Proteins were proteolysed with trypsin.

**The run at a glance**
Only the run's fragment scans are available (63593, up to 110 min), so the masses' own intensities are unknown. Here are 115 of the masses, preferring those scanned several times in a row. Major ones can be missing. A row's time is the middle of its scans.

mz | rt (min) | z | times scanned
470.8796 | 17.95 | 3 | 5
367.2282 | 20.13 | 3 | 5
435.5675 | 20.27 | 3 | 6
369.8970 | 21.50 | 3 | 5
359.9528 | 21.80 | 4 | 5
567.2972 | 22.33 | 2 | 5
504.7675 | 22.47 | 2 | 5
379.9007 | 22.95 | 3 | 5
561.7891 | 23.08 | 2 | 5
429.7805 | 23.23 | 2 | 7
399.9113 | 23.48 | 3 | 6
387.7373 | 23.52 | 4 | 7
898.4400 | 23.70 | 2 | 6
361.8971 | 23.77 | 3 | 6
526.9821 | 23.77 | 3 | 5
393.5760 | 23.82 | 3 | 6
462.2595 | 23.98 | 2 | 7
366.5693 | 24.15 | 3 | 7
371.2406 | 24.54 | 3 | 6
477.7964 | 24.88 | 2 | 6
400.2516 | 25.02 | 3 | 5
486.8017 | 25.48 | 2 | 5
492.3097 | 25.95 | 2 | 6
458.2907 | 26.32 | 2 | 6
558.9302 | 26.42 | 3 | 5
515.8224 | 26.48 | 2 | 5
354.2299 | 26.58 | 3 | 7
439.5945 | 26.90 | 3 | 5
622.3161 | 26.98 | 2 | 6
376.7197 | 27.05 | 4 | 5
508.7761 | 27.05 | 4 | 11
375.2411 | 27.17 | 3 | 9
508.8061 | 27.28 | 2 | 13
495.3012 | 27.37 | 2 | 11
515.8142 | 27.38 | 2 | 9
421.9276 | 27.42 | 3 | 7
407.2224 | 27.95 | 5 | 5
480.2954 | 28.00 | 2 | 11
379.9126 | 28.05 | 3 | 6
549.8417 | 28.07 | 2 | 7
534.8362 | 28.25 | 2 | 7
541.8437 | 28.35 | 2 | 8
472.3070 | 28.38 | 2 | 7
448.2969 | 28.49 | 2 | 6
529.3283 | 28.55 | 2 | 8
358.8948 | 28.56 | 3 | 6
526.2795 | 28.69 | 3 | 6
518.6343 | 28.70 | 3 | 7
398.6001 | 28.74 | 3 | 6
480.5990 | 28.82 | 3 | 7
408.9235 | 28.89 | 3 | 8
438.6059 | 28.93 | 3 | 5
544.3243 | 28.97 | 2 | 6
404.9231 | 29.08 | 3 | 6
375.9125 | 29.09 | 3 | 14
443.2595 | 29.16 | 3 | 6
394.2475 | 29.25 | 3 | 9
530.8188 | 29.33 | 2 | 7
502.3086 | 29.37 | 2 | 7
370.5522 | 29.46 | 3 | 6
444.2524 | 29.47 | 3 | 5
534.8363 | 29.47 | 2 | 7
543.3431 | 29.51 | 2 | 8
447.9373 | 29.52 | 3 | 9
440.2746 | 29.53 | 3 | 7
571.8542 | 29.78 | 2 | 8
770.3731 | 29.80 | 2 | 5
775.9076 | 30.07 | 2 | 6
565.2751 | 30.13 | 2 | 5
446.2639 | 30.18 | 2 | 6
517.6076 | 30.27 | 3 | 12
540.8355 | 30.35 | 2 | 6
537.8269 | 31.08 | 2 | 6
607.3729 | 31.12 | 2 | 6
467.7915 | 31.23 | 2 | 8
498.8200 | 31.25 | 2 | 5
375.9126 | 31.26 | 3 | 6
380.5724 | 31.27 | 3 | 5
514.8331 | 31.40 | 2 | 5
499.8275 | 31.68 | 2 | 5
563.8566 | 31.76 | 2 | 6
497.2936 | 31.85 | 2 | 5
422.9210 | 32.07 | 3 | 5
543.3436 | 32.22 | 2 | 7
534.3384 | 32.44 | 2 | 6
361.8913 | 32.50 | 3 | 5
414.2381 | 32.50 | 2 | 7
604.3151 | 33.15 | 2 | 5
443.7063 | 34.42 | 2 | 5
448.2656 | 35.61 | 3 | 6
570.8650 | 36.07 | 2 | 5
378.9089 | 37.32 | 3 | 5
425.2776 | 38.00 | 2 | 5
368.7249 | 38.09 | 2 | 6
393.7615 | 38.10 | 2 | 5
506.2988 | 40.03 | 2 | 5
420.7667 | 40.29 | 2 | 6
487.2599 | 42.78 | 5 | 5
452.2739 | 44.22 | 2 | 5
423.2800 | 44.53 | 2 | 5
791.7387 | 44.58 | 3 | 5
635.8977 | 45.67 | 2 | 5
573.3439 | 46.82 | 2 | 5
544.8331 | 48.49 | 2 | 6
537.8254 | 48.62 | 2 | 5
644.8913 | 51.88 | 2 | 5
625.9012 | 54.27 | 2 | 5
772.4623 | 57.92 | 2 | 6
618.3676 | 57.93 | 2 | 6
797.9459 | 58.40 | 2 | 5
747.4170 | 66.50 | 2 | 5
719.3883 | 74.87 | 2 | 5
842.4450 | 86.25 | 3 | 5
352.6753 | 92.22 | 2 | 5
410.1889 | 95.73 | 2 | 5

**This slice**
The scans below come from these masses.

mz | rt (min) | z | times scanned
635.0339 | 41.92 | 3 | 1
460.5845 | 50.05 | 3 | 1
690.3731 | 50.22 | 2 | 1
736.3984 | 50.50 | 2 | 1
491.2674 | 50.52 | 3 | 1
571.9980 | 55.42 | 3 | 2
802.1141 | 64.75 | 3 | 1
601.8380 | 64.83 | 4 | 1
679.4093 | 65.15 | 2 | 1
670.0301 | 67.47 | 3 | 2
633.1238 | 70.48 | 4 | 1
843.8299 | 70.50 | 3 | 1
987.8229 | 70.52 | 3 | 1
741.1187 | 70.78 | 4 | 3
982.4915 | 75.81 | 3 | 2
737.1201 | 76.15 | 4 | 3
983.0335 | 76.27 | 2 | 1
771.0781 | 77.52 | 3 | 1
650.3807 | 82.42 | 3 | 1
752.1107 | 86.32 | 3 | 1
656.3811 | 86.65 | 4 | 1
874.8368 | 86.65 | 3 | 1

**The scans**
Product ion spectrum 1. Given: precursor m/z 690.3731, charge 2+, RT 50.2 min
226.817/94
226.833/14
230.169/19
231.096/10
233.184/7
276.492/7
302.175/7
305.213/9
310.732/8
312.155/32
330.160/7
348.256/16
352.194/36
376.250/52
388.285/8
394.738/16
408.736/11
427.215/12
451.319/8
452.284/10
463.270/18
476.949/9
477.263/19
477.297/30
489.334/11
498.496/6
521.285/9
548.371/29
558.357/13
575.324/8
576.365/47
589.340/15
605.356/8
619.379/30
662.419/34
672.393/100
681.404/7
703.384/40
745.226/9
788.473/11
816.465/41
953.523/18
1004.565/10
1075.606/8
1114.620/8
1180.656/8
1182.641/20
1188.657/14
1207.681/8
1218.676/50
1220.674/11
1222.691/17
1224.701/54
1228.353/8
Interpreted peaks:
m/z 231.096: y2
m/z 330.160: y3
m/z 427.215: y4
m/z 452.284: b1
m/z 589.340: b2
m/z 703.384: b3
m/z 816.465: b4
m/z 408.736: b4²⁺
m/z 953.523: b5
m/z 477.263: b5²⁺
m/z 575.324: b7²⁺
m/z 312.155: y3-H2O
m/z 788.473: a4
m/z 305.213: whole tag
Call: (tmtpro)-FHNIHPVDP, very strong

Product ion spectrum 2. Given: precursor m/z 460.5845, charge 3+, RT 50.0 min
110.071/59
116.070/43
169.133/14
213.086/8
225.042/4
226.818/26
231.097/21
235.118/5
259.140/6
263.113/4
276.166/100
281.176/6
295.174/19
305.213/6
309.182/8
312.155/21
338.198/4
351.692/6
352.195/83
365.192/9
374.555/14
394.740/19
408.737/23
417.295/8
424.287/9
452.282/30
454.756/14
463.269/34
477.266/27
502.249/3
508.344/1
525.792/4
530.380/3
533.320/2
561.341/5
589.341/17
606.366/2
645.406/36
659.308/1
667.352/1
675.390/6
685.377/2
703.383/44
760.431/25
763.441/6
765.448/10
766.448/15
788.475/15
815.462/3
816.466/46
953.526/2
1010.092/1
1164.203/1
Same neutral mass as scan 1, at another charge and at about the same time. Shared peaks include scan 1's b1, b2, b3, b4, b4²⁺, b5, b5²⁺ and y2.
Interpreted peaks:
m/z 116.070: y1
m/z 231.097: y2
m/z 452.282: b1
m/z 589.341: b2
m/z 295.174: b2²⁺
m/z 703.383: b3
m/z 352.195: b3²⁺
m/z 816.466: b4
m/z 408.737: b4²⁺
m/z 953.526: b5
m/z 477.266: b5²⁺
m/z 525.792: b6²⁺
m/z 213.086: y2-H2O
m/z 312.155: y3-H2O
m/z 685.377: b3-H2O
m/z 424.287: a1
m/z 561.341: a2
m/z 675.390: a3
m/z 788.475: a4
m/z 235.118: int. HP
m/z 365.192: int. HNI
m/z 502.249: int. HNIH
m/z 110.071: immonium H
m/z 305.213: whole tag
Call: (tmtpro)-FHNIHPVDP, very strong

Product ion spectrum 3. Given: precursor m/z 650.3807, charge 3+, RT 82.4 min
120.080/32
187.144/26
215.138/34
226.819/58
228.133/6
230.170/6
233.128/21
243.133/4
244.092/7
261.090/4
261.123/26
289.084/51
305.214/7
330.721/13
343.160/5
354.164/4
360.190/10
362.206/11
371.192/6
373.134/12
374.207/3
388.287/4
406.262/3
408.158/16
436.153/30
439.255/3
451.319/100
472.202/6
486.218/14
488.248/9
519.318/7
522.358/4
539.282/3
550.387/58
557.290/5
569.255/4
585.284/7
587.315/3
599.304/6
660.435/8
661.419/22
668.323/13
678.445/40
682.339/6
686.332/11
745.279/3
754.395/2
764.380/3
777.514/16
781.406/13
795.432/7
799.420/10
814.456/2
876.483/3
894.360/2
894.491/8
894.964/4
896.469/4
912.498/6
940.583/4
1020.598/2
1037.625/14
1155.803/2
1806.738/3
Interpreted peaks:
m/z 451.319: y1
m/z 550.387: y2
m/z 678.445: y3
m/z 777.514: y4
m/z 940.583: y5
m/z 1037.625: y6
m/z 519.318: y6²⁺
m/z 215.138: b2
m/z 557.290: b5
m/z 686.332: b6
m/z 799.420: b7
m/z 912.498: b8
m/z 660.435: y3-H2O
m/z 661.419: y3-NH3
m/z 1020.598: y6-NH3
m/z 539.282: b5-H2O
m/z 668.323: b6-H2O
m/z 781.406: b7-H2O
m/z 894.491: b8-H2O
m/z 187.144: a2
m/z 228.133: int. VQ
m/z 233.128: int. PY-CO
m/z 243.133: int. EL
m/z 244.092: int. DQ
m/z 261.123: int. PY
m/z 343.160: int. VDQ
m/z 360.190: int. PYV
m/z 371.192: int. QEL
m/z 373.134: int. DQE
m/z 374.207: int. LPY
m/z 472.202: int. VDQE
m/z 486.218: int. DQEL
m/z 488.248: int. PYVQ
m/z 587.315: int. PYVQV
m/z 305.214: whole tag
Call: TIVDQELLPYVQVK(tmtpro), very strong

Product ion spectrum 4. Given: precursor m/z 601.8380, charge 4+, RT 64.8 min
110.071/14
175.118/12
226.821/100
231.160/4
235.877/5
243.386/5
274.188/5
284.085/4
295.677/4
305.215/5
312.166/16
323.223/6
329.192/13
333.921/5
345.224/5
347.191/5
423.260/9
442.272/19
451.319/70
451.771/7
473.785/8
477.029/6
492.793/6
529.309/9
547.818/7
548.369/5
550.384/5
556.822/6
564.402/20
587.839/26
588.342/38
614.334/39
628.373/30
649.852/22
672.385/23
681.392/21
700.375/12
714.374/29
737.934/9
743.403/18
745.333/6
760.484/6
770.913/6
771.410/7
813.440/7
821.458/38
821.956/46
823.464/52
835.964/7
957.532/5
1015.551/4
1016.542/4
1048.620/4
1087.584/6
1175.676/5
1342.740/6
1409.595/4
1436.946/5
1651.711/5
Interpreted peaks:
m/z 451.319: y1
m/z 564.402: y2
m/z 760.484: b4
m/z 492.793: b6²⁺
m/z 556.822: b7²⁺
m/z 614.334: b8²⁺
m/z 649.852: b9²⁺
m/z 714.374: b10²⁺
m/z 770.913: b11²⁺
m/z 274.188: y2-NH3²⁺
m/z 547.818: b7-H2O²⁺
m/z 110.071: immonium H
m/z 305.215: whole tag
m/z 771.410: b11²⁺+i
Call: (tmtpro)-LLTQHSQDAELGQDLK(tmtpro), very strong

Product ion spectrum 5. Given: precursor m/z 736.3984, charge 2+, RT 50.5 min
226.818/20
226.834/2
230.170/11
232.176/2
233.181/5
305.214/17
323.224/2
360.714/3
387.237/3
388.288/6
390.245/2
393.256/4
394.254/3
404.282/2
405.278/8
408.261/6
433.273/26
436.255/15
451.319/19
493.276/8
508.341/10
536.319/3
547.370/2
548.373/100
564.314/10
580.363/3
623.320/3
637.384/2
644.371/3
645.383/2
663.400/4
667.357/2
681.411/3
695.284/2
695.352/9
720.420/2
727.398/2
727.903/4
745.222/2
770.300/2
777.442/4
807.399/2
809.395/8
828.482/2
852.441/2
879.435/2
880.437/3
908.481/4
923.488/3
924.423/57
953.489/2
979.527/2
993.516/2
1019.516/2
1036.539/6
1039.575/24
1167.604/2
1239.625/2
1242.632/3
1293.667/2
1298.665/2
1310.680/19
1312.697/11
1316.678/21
Interpreted peaks:
m/z 451.319: y1
m/z 548.373: y2
m/z 663.400: y3
m/z 777.442: y4
m/z 908.481: y5
m/z 979.527: y6
m/z 1036.539: y7
m/z 436.255: b1
m/z 493.276: b2
m/z 564.314: b3
m/z 695.352: b4
m/z 809.395: b5
m/z 924.423: b6
m/z 645.383: y3-H2O
m/z 1019.516: y7-NH3
m/z 408.261: a1
m/z 536.319: a3
m/z 667.357: a4
m/z 727.398: p-H2O²⁺
m/z 305.214: whole tag
m/z 727.903: p-H2O²⁺+i
Call: (tmtpro)-MGAMNDPK(tmtpro), very strong
Probable second peptide in the scan: (tmtpro)-QPNFTEK(tmtpro)/2 at m/z 736.42, with y2 580.363, b3 644.371, y3 681.411, y4 828.482, y6 1039.575

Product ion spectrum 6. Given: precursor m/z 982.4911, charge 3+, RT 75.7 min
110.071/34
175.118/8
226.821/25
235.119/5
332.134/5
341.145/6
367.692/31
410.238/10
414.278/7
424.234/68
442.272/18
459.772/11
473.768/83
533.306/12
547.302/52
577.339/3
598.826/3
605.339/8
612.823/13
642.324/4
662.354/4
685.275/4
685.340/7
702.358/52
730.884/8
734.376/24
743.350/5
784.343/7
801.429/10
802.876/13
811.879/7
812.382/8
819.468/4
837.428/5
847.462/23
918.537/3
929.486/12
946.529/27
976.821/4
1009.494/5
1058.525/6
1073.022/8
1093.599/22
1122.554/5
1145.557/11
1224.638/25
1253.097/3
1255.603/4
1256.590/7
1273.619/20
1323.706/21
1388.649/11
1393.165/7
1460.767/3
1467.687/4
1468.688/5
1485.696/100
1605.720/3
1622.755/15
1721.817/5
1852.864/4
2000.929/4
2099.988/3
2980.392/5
Interpreted peaks:
m/z 175.118: y1
m/z 702.358: y6
m/z 801.429: y7
m/z 929.486: y8
m/z 1058.525: y9
m/z 1145.557: y10
m/z 1273.619: y11
m/z 1388.649: y12
m/z 1485.696: y13
m/z 743.350: y13²⁺
m/z 1622.755: y14
m/z 811.879: y14²⁺
m/z 1721.817: y15
m/z 1852.864: y16
m/z 442.272: b1
m/z 605.339: b2
m/z 734.376: b3
m/z 367.692: b3²⁺
m/z 847.462: b4
m/z 424.234: b4²⁺
m/z 946.529: b5
m/z 473.768: b5²⁺
m/z 1093.599: b6
m/z 547.302: b6²⁺
m/z 1224.638: b7
m/z 612.823: b7²⁺
m/z 1323.706: b8
m/z 662.354: b8²⁺
m/z 1460.767: b9
m/z 730.884: b9²⁺
m/z 1073.022: b15²⁺
m/z 1122.554: b16²⁺
m/z 1255.603: y11-H2O
m/z 1256.590: y11-NH3
m/z 1467.687: y13-H2O
m/z 1605.720: y14-NH3
m/z 802.876: y14-H2O²⁺
m/z 414.278: a1
m/z 577.339: a2
m/z 819.468: a4
m/z 918.537: a5
m/z 976.821: p-NH3³⁺
m/z 235.119: int. HP
m/z 341.145: int. PDQ
m/z 685.275: int. PDQSEQ
m/z 110.071: immonium H
m/z 812.382: y14²⁺+i
m/z 1468.688: y13-H2O+i
Call: (tmtpro)-HYEIVFMVHPDQSEQVPGMIER, very strong

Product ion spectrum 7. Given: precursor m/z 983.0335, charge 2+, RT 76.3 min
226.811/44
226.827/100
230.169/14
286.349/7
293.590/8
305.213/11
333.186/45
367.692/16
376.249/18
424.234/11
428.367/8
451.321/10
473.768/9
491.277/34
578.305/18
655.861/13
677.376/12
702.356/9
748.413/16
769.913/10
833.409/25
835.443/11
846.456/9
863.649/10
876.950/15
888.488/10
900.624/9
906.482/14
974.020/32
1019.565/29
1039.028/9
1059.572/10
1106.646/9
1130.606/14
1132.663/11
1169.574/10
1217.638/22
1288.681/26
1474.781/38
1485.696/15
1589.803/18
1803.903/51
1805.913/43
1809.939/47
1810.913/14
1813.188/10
Interpreted peaks:
m/z 333.186: y3
m/z 833.409: y8
m/z 1059.572: y10
m/z 1130.606: y11
m/z 1217.638: y12
m/z 1288.681: y13
m/z 1474.781: y15
m/z 1589.803: y16
m/z 376.249: b1
m/z 491.277: b2
m/z 578.305: b3
m/z 677.376: b4
m/z 748.413: b5
m/z 835.443: b6
m/z 906.482: b7
m/z 1019.565: b8
m/z 974.020: p-H2O²⁺
m/z 305.213: whole tag
Call: (tmtpro)-ADSVASALITQGVDASR, very strong

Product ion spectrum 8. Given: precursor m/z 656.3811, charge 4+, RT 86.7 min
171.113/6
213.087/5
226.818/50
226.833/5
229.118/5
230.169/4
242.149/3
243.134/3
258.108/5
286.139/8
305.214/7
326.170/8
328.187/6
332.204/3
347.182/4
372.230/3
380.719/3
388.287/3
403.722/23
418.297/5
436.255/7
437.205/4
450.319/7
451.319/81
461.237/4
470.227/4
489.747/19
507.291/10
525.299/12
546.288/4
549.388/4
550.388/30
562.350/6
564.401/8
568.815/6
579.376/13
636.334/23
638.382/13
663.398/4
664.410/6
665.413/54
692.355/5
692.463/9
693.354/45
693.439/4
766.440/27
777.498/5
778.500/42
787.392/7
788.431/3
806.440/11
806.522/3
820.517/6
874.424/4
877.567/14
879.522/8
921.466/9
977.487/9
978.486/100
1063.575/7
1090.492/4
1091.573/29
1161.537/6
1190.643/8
Interpreted peaks:
m/z 451.319: y1
m/z 579.376: y2
m/z 692.463: y3
m/z 820.517: y4
m/z 525.299: b2
m/z 638.382: b3
m/z 766.440: b4
m/z 879.522: b5
m/z 562.350: y2-NH3
m/z 507.291: b2-H2O
m/z 326.170: int. PDL
m/z 328.187: int. DLV
m/z 305.214: whole tag
Call: (tmtpro)-GYLQIQELEPDLVQIQK(tmtpro), very strong
Probable second peptide in the scan: (tmtpro)-MAEGIDGLVLDVK(tmtpro)/3 at m/z 656.72, with y2 550.388, b3 636.334, y3 665.413, b4 693.354, y4 778.500, b5 806.440, y5 877.567, b6 921.466, b7 978.486, b8 1091.573, b9 1190.643

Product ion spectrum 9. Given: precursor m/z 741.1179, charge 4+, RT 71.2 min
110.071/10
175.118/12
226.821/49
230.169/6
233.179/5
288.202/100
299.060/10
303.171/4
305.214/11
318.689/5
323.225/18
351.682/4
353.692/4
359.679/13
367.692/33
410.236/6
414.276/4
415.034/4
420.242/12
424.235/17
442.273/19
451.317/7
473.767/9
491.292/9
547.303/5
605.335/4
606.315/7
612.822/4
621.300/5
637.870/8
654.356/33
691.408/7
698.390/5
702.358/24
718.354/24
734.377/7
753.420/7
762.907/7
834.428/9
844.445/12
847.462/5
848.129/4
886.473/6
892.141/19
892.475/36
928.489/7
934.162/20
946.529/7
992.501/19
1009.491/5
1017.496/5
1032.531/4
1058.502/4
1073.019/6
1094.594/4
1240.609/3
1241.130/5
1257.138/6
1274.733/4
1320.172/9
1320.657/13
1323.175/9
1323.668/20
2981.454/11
Against scan 6, the neutral mass is about 15.99 Da heavier. Recurring here: scan 6's b4, b4²⁺, b5, b5²⁺, b6²⁺, b7²⁺, b15²⁺ and y1. Moved by the same mass: that scan's y6 to 718.354.
Interpreted peaks:
m/z 175.118: y1
m/z 621.300: y5
m/z 718.354: y6
m/z 359.679: y6²⁺
m/z 442.273: b1
m/z 605.335: b2
m/z 303.171: b2²⁺
m/z 734.377: b3
m/z 367.692: b3²⁺
m/z 847.462: b4
m/z 424.235: b4²⁺
m/z 946.529: b5
m/z 473.767: b5²⁺
m/z 547.303: b6²⁺
m/z 612.822: b7²⁺
m/z 1073.019: b15²⁺
m/z 654.356: y6-CH4SO
m/z 753.420: y7-CH4SO
m/z 1320.657: b20-H2O²⁺
m/z 414.276: a1
m/z 110.071: immonium H
m/z 305.214: whole tag
Call: (tmtpro)-HYEIVFMVHPDQSEQVPGM(ox)IER, very strong

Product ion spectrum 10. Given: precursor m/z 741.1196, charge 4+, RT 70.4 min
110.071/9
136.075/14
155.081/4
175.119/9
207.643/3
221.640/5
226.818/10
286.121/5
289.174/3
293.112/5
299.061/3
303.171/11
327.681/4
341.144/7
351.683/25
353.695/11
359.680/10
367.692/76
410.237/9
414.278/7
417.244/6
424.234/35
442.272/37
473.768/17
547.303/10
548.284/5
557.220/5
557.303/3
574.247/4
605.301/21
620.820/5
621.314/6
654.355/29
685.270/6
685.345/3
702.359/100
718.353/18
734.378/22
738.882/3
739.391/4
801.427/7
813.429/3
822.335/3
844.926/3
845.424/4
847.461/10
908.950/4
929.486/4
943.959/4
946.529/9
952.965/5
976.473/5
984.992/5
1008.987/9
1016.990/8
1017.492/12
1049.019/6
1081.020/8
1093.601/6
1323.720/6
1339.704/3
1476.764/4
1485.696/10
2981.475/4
Same precursor as scan 9. A modification may sit on another residue here, which would move the fragments between the two sites. Recurring here: that scan's b3, b3²⁺, b4, b4²⁺, b5, b5²⁺, b6²⁺ and y1.
Interpreted peaks:
m/z 175.119: y1
m/z 417.244: y3
m/z 548.284: y4
m/z 605.301: y5
m/z 702.359: y6
m/z 351.683: y6²⁺
m/z 801.427: y7
m/z 929.486: y8
m/z 1485.696: y13
m/z 442.272: b1
m/z 221.640: b1²⁺
m/z 303.171: b2²⁺
m/z 734.378: b3
m/z 367.692: b3²⁺
m/z 847.461: b4
m/z 424.234: b4²⁺
m/z 946.529: b5
m/z 473.768: b5²⁺
m/z 1093.601: b6
m/z 547.303: b6²⁺
m/z 620.820: b7²⁺
m/z 1339.704: b8
m/z 1476.764: b9
m/z 738.882: b9²⁺
m/z 844.926: b11²⁺
m/z 908.950: b12²⁺
m/z 1016.990: b14²⁺
m/z 1081.020: b15²⁺
m/z 943.959: b13-NH3²⁺
m/z 414.278: a1
m/z 155.081: int. PG
m/z 286.121: int. PGM
m/z 293.112: int. YE
m/z 341.144: int. PDQ
m/z 557.220: int. PDQSE
m/z 110.071: immonium H
m/z 136.075: immonium Y
m/z 845.424: b11²⁺+i
m/z 1017.492: b14²⁺+i
Call: (tmtpro)-HYEIVFM(ox)VHPDQSEQVPGMIER, very strong

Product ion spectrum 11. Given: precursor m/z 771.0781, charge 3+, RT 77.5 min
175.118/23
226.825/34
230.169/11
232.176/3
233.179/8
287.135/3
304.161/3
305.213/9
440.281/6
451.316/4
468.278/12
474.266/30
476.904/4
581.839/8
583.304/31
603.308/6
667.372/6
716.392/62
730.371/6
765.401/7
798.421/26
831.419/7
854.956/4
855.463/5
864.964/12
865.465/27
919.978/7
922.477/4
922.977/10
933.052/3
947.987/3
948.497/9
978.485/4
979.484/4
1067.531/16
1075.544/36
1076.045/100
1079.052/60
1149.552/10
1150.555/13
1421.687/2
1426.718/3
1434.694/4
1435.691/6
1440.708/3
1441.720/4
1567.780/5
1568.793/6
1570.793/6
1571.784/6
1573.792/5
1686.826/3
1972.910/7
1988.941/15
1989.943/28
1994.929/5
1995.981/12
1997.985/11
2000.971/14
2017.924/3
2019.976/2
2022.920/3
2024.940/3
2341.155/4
Interpreted peaks:
m/z 175.118: y1
m/z 304.161: y2
m/z 474.266: y4
m/z 603.308: y5
m/z 716.392: y6
m/z 831.419: y7
m/z 978.485: y8
m/z 1149.552: y10
m/z 864.964: y12²⁺
m/z 922.477: y13²⁺
m/z 468.278: b1
m/z 583.304: b2
m/z 730.371: b3
m/z 581.839: b4²⁺
m/z 667.372: b6²⁺
m/z 798.421: b8²⁺
m/z 854.956: b9²⁺
m/z 947.987: b11²⁺
m/z 287.135: y2-NH3
m/z 440.281: a1
m/z 765.401: p-NH3³⁺
m/z 305.213: whole tag
m/z 855.463: b9²⁺+i
m/z 979.484: y8+i
m/z 1150.555: y10+i
Call: (tmtpro)-YDFK(tmtpro)GNFDLEGLER, very strong

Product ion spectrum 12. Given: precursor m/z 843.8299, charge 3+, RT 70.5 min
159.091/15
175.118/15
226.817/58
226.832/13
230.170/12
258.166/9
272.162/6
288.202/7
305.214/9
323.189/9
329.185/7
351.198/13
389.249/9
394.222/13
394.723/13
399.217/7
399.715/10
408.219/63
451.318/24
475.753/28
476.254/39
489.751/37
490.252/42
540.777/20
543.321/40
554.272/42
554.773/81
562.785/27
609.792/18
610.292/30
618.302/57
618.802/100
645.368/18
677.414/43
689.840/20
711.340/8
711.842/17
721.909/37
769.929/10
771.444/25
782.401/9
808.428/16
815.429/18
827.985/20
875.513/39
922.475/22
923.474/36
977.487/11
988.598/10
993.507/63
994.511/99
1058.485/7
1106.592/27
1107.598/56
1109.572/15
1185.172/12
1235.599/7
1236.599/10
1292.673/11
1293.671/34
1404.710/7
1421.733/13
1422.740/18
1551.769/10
Interpreted peaks:
m/z 451.318: y1
m/z 677.414: y3
m/z 875.513: y5
m/z 988.598: y6
m/z 782.401: b4
m/z 721.909: b7²⁺
m/z 771.444: b8²⁺
m/z 827.985: b9²⁺
m/z 305.214: whole tag
Call: (tmtpro)-YEGQIK(tmtpro)DVLPTPEK(tmtpro), strong
Probable second peptide in the scan: (tmtpro)-THTGNYEQWIANYQQTLR/3 at m/z 843.09, with y1 175.118, y2 288.202, y3 389.249, b2 543.321, y5 645.368, y6 808.428, b5 815.429, y7 922.475, y8 993.507, y9 1106.592, b8 1235.599, y10 1292.673

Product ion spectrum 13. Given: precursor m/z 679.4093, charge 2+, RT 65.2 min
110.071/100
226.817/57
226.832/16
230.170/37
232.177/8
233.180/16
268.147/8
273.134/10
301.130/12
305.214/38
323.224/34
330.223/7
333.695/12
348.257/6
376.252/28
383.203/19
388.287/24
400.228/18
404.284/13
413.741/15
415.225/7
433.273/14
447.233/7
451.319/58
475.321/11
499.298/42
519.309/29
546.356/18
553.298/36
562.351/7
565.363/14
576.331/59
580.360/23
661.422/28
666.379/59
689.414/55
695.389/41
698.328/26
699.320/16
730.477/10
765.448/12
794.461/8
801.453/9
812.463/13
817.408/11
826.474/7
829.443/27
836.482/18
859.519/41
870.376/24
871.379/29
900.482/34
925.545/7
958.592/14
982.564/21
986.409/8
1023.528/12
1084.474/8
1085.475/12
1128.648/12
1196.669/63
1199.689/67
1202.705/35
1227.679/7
Interpreted peaks:
m/z 400.228: y4
m/z 499.298: y5
m/z 812.463: y8
m/z 925.545: y9
m/z 982.564: y10
m/z 376.252: b1
m/z 433.273: b2
m/z 546.356: b3
m/z 730.477: b5
m/z 859.519: b6
m/z 958.592: b7
m/z 383.203: y4-NH3
m/z 348.257: a1
m/z 305.214: whole tag
Call: (tmtpro)-AGILAQ(deam)VPAGR, very strong

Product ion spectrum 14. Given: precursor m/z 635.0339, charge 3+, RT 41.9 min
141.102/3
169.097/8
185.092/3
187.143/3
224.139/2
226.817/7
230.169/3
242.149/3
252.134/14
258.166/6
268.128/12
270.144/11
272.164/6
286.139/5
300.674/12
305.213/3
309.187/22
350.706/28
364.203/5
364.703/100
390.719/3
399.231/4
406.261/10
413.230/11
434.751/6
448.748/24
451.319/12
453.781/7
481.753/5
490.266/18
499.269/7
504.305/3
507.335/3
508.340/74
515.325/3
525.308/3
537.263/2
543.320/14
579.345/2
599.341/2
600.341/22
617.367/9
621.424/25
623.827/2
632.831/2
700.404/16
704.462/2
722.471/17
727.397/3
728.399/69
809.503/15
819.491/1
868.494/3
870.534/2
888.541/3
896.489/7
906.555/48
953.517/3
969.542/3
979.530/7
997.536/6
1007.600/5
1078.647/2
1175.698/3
Interpreted peaks:
m/z 451.319: y1
m/z 508.340: y2
m/z 621.424: y3
m/z 722.471: y4
m/z 809.503: y5
m/z 906.555: y6
m/z 453.781: y6²⁺
m/z 1007.600: y7
m/z 504.305: y7²⁺
m/z 1078.647: y8
m/z 1175.698: y9
m/z 406.261: b1
m/z 543.320: b2
m/z 272.164: b2²⁺
m/z 600.341: b3
m/z 300.674: b3²⁺
m/z 728.399: b4
m/z 364.703: b4²⁺
m/z 413.230: b5²⁺
m/z 896.489: b6
m/z 448.748: b6²⁺
m/z 997.536: b7
m/z 499.269: b7²⁺
m/z 704.462: y4-H2O
m/z 888.541: y6-H2O
m/z 579.345: y9-H2O²⁺
m/z 525.308: b2-H2O
m/z 979.530: b7-H2O
m/z 490.266: b7-H2O²⁺
m/z 632.831: b10-H2O²⁺
m/z 515.325: a2
m/z 700.404: a4
m/z 868.494: a6
m/z 969.542: a7
m/z 141.102: int. PA-CO
m/z 169.097: int. PA
m/z 185.092: int. PS
m/z 252.134: int. PAT-H2O
m/z 268.128: int. TPS-H2O
m/z 270.144: int. PAT
m/z 286.139: int. TPS
m/z 305.213: whole tag
Call: (tmtpro)-THGQPATPSTIGK(tmtpro), very strong

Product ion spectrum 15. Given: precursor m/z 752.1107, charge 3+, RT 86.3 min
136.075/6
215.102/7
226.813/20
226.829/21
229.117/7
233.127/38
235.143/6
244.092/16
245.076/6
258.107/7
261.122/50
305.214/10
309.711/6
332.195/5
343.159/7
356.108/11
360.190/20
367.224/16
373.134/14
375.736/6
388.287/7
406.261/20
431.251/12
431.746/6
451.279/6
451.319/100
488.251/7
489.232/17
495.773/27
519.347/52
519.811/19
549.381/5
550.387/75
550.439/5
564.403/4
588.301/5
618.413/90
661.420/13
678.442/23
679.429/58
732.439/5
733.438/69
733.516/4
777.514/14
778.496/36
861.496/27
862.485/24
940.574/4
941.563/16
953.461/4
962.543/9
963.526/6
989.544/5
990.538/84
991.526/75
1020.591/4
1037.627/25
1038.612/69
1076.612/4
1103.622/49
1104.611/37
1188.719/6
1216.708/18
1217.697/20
Interpreted peaks:
m/z 451.319: y1
m/z 550.387: y2
m/z 679.429: y3
m/z 778.496: y4
m/z 941.563: y5
m/z 1038.612: y6
m/z 519.811: y6²⁺
m/z 406.261: b1
m/z 519.347: b2
m/z 618.413: b3
m/z 733.438: b4
m/z 861.496: b5
m/z 990.538: b6
m/z 1103.622: b7
m/z 1216.708: b8
m/z 661.420: y3-H2O
m/z 962.543: a6
m/z 1188.719: a8
m/z 215.102: int. VD
m/z 229.117: int. VQ(deam)
m/z 233.127: int. PY-CO
m/z 244.092: int. DQ
m/z 258.107: int. QE
m/z 261.122: int. PY
m/z 343.159: int. VDQ
m/z 360.190: int. PYV
m/z 373.134: int. DQE
m/z 489.232: int. PYVQ(deam)
m/z 588.301: int. PYVQ(deam)V
m/z 136.075: immonium Y
m/z 305.214: whole tag
Call: (tmtpro)-TIVDQELLPYVQ(deam)VK(tmtpro), strong

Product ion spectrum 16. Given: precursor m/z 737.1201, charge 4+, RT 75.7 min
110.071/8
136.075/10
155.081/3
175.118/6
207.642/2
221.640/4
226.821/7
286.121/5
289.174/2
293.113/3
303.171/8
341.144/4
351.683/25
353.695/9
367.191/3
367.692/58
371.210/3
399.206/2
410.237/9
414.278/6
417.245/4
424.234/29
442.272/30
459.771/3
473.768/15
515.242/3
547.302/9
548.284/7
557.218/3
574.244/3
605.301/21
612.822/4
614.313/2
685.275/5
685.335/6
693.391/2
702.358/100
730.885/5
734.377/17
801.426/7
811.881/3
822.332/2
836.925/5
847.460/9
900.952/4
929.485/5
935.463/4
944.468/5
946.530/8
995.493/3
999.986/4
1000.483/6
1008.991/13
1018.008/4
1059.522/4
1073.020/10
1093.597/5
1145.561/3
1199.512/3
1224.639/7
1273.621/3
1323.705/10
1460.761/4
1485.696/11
Same neutral mass as scan 6, at another charge and at about the same time. The peaks in common include that scan's y1, y6, y7, y8, y10, y11, y13 and y14²⁺.
Interpreted peaks:
m/z 175.118: y1
m/z 417.245: y3
m/z 548.284: y4
m/z 605.301: y5
m/z 702.358: y6
m/z 351.683: y6²⁺
m/z 801.426: y7
m/z 929.485: y8
m/z 1145.561: y10
m/z 1273.621: y11
m/z 1485.696: y13
m/z 811.881: y14²⁺
m/z 442.272: b1
m/z 221.640: b1²⁺
m/z 303.171: b2²⁺
m/z 734.377: b3
m/z 367.692: b3²⁺
m/z 847.460: b4
m/z 424.234: b4²⁺
m/z 946.530: b5
m/z 473.768: b5²⁺
m/z 1093.597: b6
m/z 547.302: b6²⁺
m/z 1224.639: b7
m/z 612.822: b7²⁺
m/z 1323.705: b8
m/z 1460.761: b9
m/z 730.885: b9²⁺
m/z 836.925: b11²⁺
m/z 900.952: b12²⁺
m/z 944.468: b13²⁺
m/z 1008.991: b14²⁺
m/z 1073.020: b15²⁺
m/z 685.335: y6-NH3
m/z 935.463: b13-H2O²⁺
m/z 999.986: b14-H2O²⁺
m/z 414.278: a1
m/z 155.081: int. PG
m/z 286.121: int. PGM
m/z 293.113: int. YE
m/z 341.144: int. PDQ
m/z 399.206: int. PGMI
m/z 515.242: int. FMVH
m/z 557.218: int. PDQSE
m/z 685.275: int. PDQSEQ
m/z 110.071: immonium H
m/z 136.075: immonium Y
m/z 1000.483: b14-H2O²⁺+i
Call: (tmtpro)-HYEIVFMVHPDQSEQVPGMIER, very strong

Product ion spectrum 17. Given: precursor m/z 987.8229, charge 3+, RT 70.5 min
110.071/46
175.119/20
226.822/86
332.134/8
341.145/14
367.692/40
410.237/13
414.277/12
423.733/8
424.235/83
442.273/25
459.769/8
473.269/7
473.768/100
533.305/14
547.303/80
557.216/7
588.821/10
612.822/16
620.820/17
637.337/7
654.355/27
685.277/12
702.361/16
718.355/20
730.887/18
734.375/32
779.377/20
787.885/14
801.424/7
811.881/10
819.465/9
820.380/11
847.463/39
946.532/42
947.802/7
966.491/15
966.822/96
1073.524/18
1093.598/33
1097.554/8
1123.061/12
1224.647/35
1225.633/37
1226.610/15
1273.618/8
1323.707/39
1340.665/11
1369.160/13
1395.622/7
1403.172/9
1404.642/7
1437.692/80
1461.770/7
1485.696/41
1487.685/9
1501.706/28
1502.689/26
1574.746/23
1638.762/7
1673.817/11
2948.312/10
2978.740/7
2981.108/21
Same neutral mass as scan 10, at another charge and at about the same time. A modification may sit on another residue here, which would move the fragments between the two sites. Shared peaks include scan 10's b3²⁺, b4, b4²⁺, b5, b5²⁺, b6, b6²⁺ and y1.
Interpreted peaks:
m/z 175.119: y1
m/z 718.355: y6
m/z 1404.642: y12
m/z 1501.706: y13
m/z 1638.762: y14
m/z 442.273: b1
m/z 734.375: b3
m/z 367.692: b3²⁺
m/z 847.463: b4
m/z 424.235: b4²⁺
m/z 946.532: b5
m/z 473.768: b5²⁺
m/z 1093.598: b6
m/z 547.303: b6²⁺
m/z 1224.647: b7
m/z 612.822: b7²⁺
m/z 1323.707: b8
m/z 730.887: b9²⁺
m/z 654.355: y6-CH4SO
m/z 1097.554: y10-CH4SO
m/z 1437.692: y13-CH4SO
m/z 1574.746: y14-CH4SO
m/z 1673.817: y15-CH4SO
m/z 414.277: a1
m/z 819.465: a4
m/z 966.491: p-CH4SO³⁺
m/z 341.145: int. PDQ
m/z 557.216: int. PDQSE
m/z 685.277: int. PDQSEQ
m/z 110.071: immonium H
Call: (tmtpro)-HYEIVFMVHPDQSEQVPGM(ox)IER, very strong

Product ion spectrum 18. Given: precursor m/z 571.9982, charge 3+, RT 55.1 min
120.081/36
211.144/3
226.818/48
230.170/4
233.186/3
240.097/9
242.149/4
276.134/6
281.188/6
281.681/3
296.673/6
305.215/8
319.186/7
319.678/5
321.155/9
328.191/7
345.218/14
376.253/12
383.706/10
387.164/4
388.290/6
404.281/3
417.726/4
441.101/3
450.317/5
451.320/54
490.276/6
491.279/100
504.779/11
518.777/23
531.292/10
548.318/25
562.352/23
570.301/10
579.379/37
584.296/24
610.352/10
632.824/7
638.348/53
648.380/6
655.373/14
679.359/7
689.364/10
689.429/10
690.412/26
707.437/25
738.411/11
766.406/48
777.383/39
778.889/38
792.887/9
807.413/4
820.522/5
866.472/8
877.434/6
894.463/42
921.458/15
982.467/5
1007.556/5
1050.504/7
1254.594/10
Interpreted peaks:
m/z 451.320: y1
m/z 579.379: y2
m/z 707.437: y3
m/z 820.522: y4
m/z 376.253: b1
m/z 491.279: b2
m/z 638.348: b3
m/z 766.406: b4
m/z 894.463: b5
m/z 1007.556: b6
m/z 562.352: y2-NH3
m/z 281.681: y2-NH3²⁺
m/z 689.429: y3-H2O
m/z 690.412: y3-NH3
m/z 877.434: b5-NH3
m/z 610.352: a3
m/z 738.411: a4
m/z 866.472: a5
m/z 242.149: int. QI
m/z 276.134: int. FQ
m/z 120.081: immonium F
m/z 305.215: whole tag
Call: (tmtpro)-ADFQQIQQK(tmtpro), very strong
Probable second peptide in the scan: (tmtpro)-RGFEGGQMPLYR/3 at m/z 572.30, with y4 548.318, y5 679.359, y6 807.413, y8 921.458, y9 1050.504, y11 1254.594

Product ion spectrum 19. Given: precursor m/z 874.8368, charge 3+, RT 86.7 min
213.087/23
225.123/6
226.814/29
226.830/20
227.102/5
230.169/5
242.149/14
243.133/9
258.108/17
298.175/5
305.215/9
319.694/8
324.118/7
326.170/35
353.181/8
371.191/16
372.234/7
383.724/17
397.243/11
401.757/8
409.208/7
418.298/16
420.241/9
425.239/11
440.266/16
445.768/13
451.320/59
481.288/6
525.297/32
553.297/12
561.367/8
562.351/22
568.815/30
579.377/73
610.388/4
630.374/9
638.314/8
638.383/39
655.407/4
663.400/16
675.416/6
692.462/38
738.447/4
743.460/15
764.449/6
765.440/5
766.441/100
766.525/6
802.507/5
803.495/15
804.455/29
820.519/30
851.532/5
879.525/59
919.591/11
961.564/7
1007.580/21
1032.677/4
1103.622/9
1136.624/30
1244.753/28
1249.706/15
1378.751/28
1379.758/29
The same neutral mass as scan 8, at another charge and at about the same time. The peaks in common include that scan's b2, b3, b4, b5, y1, y2, y3 and y4.
Interpreted peaks:
m/z 451.320: y1
m/z 579.377: y2
m/z 692.462: y3
m/z 820.519: y4
m/z 919.591: y5
m/z 1032.677: y6
m/z 1244.753: y8
m/z 525.297: b2
m/z 638.383: b3
m/z 766.441: b4
m/z 879.525: b5
m/z 1007.580: b6
m/z 1136.624: b7
m/z 1249.706: b8
m/z 1378.751: b9
m/z 561.367: y2-H2O
m/z 562.351: y2-NH3
m/z 802.507: y4-H2O
m/z 803.495: y4-NH3
m/z 610.388: a3
m/z 738.447: a4
m/z 851.532: a5
m/z 213.087: int. PD
m/z 225.123: int. EL-H2O
m/z 227.102: int. EP
m/z 242.149: int. LQ
m/z 243.133: int. EL
m/z 258.108: int. QE
m/z 326.170: int. PDL
m/z 353.181: int. IQE-H2O
m/z 371.191: int. IQE
m/z 425.239: int. PDLV
m/z 553.297: int. PDLVQ
m/z 305.215: whole tag
m/z 1379.758: b9+i
Call: (tmtpro)-GYLQIQELEPDLVQIQK(tmtpro), very strong

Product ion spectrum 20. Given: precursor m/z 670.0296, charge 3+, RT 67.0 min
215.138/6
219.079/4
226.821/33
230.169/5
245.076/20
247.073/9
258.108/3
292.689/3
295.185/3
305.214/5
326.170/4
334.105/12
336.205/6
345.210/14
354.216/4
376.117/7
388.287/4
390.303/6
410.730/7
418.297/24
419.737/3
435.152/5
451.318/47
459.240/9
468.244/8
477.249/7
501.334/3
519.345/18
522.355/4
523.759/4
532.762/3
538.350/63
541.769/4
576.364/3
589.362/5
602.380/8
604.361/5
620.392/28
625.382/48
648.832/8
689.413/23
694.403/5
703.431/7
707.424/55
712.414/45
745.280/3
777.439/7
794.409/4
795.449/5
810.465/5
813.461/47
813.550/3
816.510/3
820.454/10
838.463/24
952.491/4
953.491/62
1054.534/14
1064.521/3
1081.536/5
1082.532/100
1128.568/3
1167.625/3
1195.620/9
Interpreted peaks:
m/z 451.318: y1
m/z 538.350: y2
m/z 625.382: y3
m/z 712.414: y4
m/z 813.461: y5
m/z 418.297: b1
m/z 519.345: b2
m/z 620.392: b3
m/z 707.424: b4
m/z 838.463: b5
m/z 953.491: b6
m/z 1082.532: b7
m/z 1195.620: b8
m/z 694.403: y4-H2O
m/z 795.449: y5-H2O
m/z 501.334: b2-H2O
m/z 602.380: b3-H2O
m/z 689.413: b4-H2O
m/z 820.454: b5-H2O
m/z 1064.521: b7-H2O
m/z 390.303: a1
m/z 810.465: a5
m/z 1054.534: a7
m/z 1167.625: a8
m/z 215.138: int. IT
m/z 219.079: int. SM
m/z 245.076: int. DE
m/z 247.073: int. MD
m/z 334.105: int. SMD
m/z 376.117: int. MDE
m/z 435.152: int. TSMD
m/z 305.214: whole tag
Call: (tmtpro)-LTTSMDEITSSSK(tmtpro), very strong

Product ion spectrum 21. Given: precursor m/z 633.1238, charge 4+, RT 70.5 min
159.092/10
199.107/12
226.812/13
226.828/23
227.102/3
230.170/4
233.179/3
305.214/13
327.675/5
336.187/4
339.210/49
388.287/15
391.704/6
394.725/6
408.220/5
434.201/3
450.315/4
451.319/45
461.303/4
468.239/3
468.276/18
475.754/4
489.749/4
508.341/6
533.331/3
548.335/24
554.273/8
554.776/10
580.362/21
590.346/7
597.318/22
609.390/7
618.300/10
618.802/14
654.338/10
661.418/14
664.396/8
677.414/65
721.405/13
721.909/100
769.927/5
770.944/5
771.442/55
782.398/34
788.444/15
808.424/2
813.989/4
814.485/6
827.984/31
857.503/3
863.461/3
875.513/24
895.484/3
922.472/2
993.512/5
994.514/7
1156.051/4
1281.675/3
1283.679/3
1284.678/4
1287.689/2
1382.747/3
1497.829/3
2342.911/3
The same neutral mass as scan 12, at another charge and at about the same time. Recurring here: scan 12's b4, b7²⁺, b8²⁺, b9²⁺, y1, y3 and y5.
Interpreted peaks:
m/z 451.319: y1
m/z 580.362: y2
m/z 677.414: y3
m/z 339.210: y3²⁺
m/z 875.513: y5
m/z 468.276: b1
m/z 597.318: b2
m/z 654.338: b3
m/z 782.398: b4
m/z 895.484: b5
m/z 664.396: b6²⁺
m/z 721.909: b7²⁺
m/z 771.442: b8²⁺
m/z 827.984: b9²⁺
m/z 857.503: y5-H2O
m/z 199.107: int. PT
m/z 227.102: int. PE
m/z 548.335: int. K(tmtpro)D
m/z 661.418: int. IK(tmtpro)D
m/z 305.214: whole tag
Call: (tmtpro)-YEGQIK(tmtpro)DVLPTPEK(tmtpro), very strong

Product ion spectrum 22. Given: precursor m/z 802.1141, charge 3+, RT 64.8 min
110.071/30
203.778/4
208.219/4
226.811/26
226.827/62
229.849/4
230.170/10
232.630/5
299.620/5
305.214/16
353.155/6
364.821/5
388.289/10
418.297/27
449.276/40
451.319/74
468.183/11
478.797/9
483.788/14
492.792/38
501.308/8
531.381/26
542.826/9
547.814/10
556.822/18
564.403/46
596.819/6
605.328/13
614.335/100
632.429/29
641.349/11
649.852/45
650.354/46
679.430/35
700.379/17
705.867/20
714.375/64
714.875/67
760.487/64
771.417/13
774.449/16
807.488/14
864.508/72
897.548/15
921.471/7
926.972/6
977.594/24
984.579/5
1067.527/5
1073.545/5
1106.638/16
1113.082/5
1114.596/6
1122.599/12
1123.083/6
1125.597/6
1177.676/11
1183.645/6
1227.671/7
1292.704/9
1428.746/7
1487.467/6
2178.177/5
The same neutral mass as scan 4, in a different charge state and at about the same time. Shared peaks include scan 4's b4, b6²⁺, b7²⁺, b8²⁺, b9²⁺, b10²⁺, y1 and y2.
Interpreted peaks:
m/z 451.319: y1
m/z 564.403: y2
m/z 679.430: y3
m/z 807.488: y4
m/z 864.508: y5
m/z 977.594: y6
m/z 1106.638: y7
m/z 1177.676: y8
m/z 1292.704: y9
m/z 418.297: b1
m/z 531.381: b2
m/z 632.429: b3
m/z 760.487: b4
m/z 897.548: b5
m/z 449.276: b5²⁺
m/z 984.579: b6
m/z 492.792: b6²⁺
m/z 556.822: b7²⁺
m/z 1227.671: b8
m/z 614.335: b8²⁺
m/z 649.852: b9²⁺
m/z 714.375: b10²⁺
m/z 483.788: b6-H2O²⁺
m/z 547.814: b7-H2O²⁺
m/z 605.328: b8-H2O²⁺
m/z 705.867: b10-NH3²⁺
m/z 353.155: int. QHS
m/z 468.183: int. HSQD
m/z 110.071: immonium H
m/z 305.214: whole tag
m/z 650.354: b9²⁺+i
m/z 714.875: b10²⁺+i
Call: (tmtpro)-LLTQHSQDAELGQDLK(tmtpro), very strong

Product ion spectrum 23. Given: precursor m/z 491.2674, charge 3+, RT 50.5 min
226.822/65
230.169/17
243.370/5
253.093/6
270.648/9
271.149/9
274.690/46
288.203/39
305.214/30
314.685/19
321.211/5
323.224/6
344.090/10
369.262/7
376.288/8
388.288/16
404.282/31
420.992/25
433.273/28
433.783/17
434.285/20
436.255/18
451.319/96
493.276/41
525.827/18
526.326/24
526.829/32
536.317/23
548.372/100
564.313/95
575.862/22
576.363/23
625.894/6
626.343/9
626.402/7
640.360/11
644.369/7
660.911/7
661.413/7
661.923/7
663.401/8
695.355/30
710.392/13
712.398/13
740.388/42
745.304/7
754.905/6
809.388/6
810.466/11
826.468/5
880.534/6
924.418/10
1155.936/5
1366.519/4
The same neutral mass as scan 5, at another charge and at about the same time. The peaks in common include that scan's b1, b2, b3, b4, b6, y1, y2 and y3.
Interpreted peaks:
m/z 451.319: y1
m/z 548.372: y2
m/z 274.690: y2²⁺
m/z 663.401: y3
m/z 436.255: b1
m/z 493.276: b2
m/z 564.313: b3
m/z 695.355: b4
m/z 924.418: b6
m/z 536.317: a3
m/z 305.214: whole tag
Call: (tmtpro)-MGAMNDPK(tmtpro), very strong

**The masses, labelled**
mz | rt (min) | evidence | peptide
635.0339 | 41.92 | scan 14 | (tmtpro)-THGQPATPSTIGK(tmtpro)
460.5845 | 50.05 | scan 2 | (tmtpro)-FHNIHPVDP
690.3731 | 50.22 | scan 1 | (tmtpro)-FHNIHPVDP
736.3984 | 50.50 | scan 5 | (tmtpro)-MGAMNDPK(tmtpro)
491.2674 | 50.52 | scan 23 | (tmtpro)-MGAMNDPK(tmtpro)
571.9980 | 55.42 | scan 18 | (tmtpro)-ADFQQIQQK(tmtpro)
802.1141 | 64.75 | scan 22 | (tmtpro)-LLTQHSQDAELGQDLK(tmtpro)
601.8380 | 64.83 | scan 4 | (tmtpro)-LLTQHSQDAELGQDLK(tmtpro)
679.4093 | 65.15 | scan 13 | (tmtpro)-AGILAQ(deam)VPAGR
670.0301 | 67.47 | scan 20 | (tmtpro)-LTTSMDEITSSSK(tmtpro)
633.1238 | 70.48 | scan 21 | (tmtpro)-YEGQIK(tmtpro)DVLPTPEK(tmtpro)
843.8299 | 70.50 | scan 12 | (tmtpro)-YEGQIK(tmtpro)DVLPTPEK(tmtpro)
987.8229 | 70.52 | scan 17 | (tmtpro)-HYEIVFMVHPDQSEQVPGM(ox)IER
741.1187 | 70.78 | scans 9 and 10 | (tmtpro)-HYEIVFM(ox)VHPDQSEQVPGMIER
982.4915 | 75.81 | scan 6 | (tmtpro)-HYEIVFMVHPDQSEQVPGMIER
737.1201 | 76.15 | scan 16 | (tmtpro)-HYEIVFMVHPDQSEQVPGMIER
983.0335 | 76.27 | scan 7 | (tmtpro)-ADSVASALITQGVDASR
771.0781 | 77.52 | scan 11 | (tmtpro)-YDFK(tmtpro)GNFDLEGLER
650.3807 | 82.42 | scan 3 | TIVDQELLPYVQVK(tmtpro)
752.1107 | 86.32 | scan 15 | (tmtpro)-TIVDQELLPYVQ(deam)VK(tmtpro)
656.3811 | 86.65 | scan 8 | (tmtpro)-GYLQIQELEPDLVQIQK(tmtpro)
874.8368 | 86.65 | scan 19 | (tmtpro)-GYLQIQELEPDLVQIQK(tmtpro)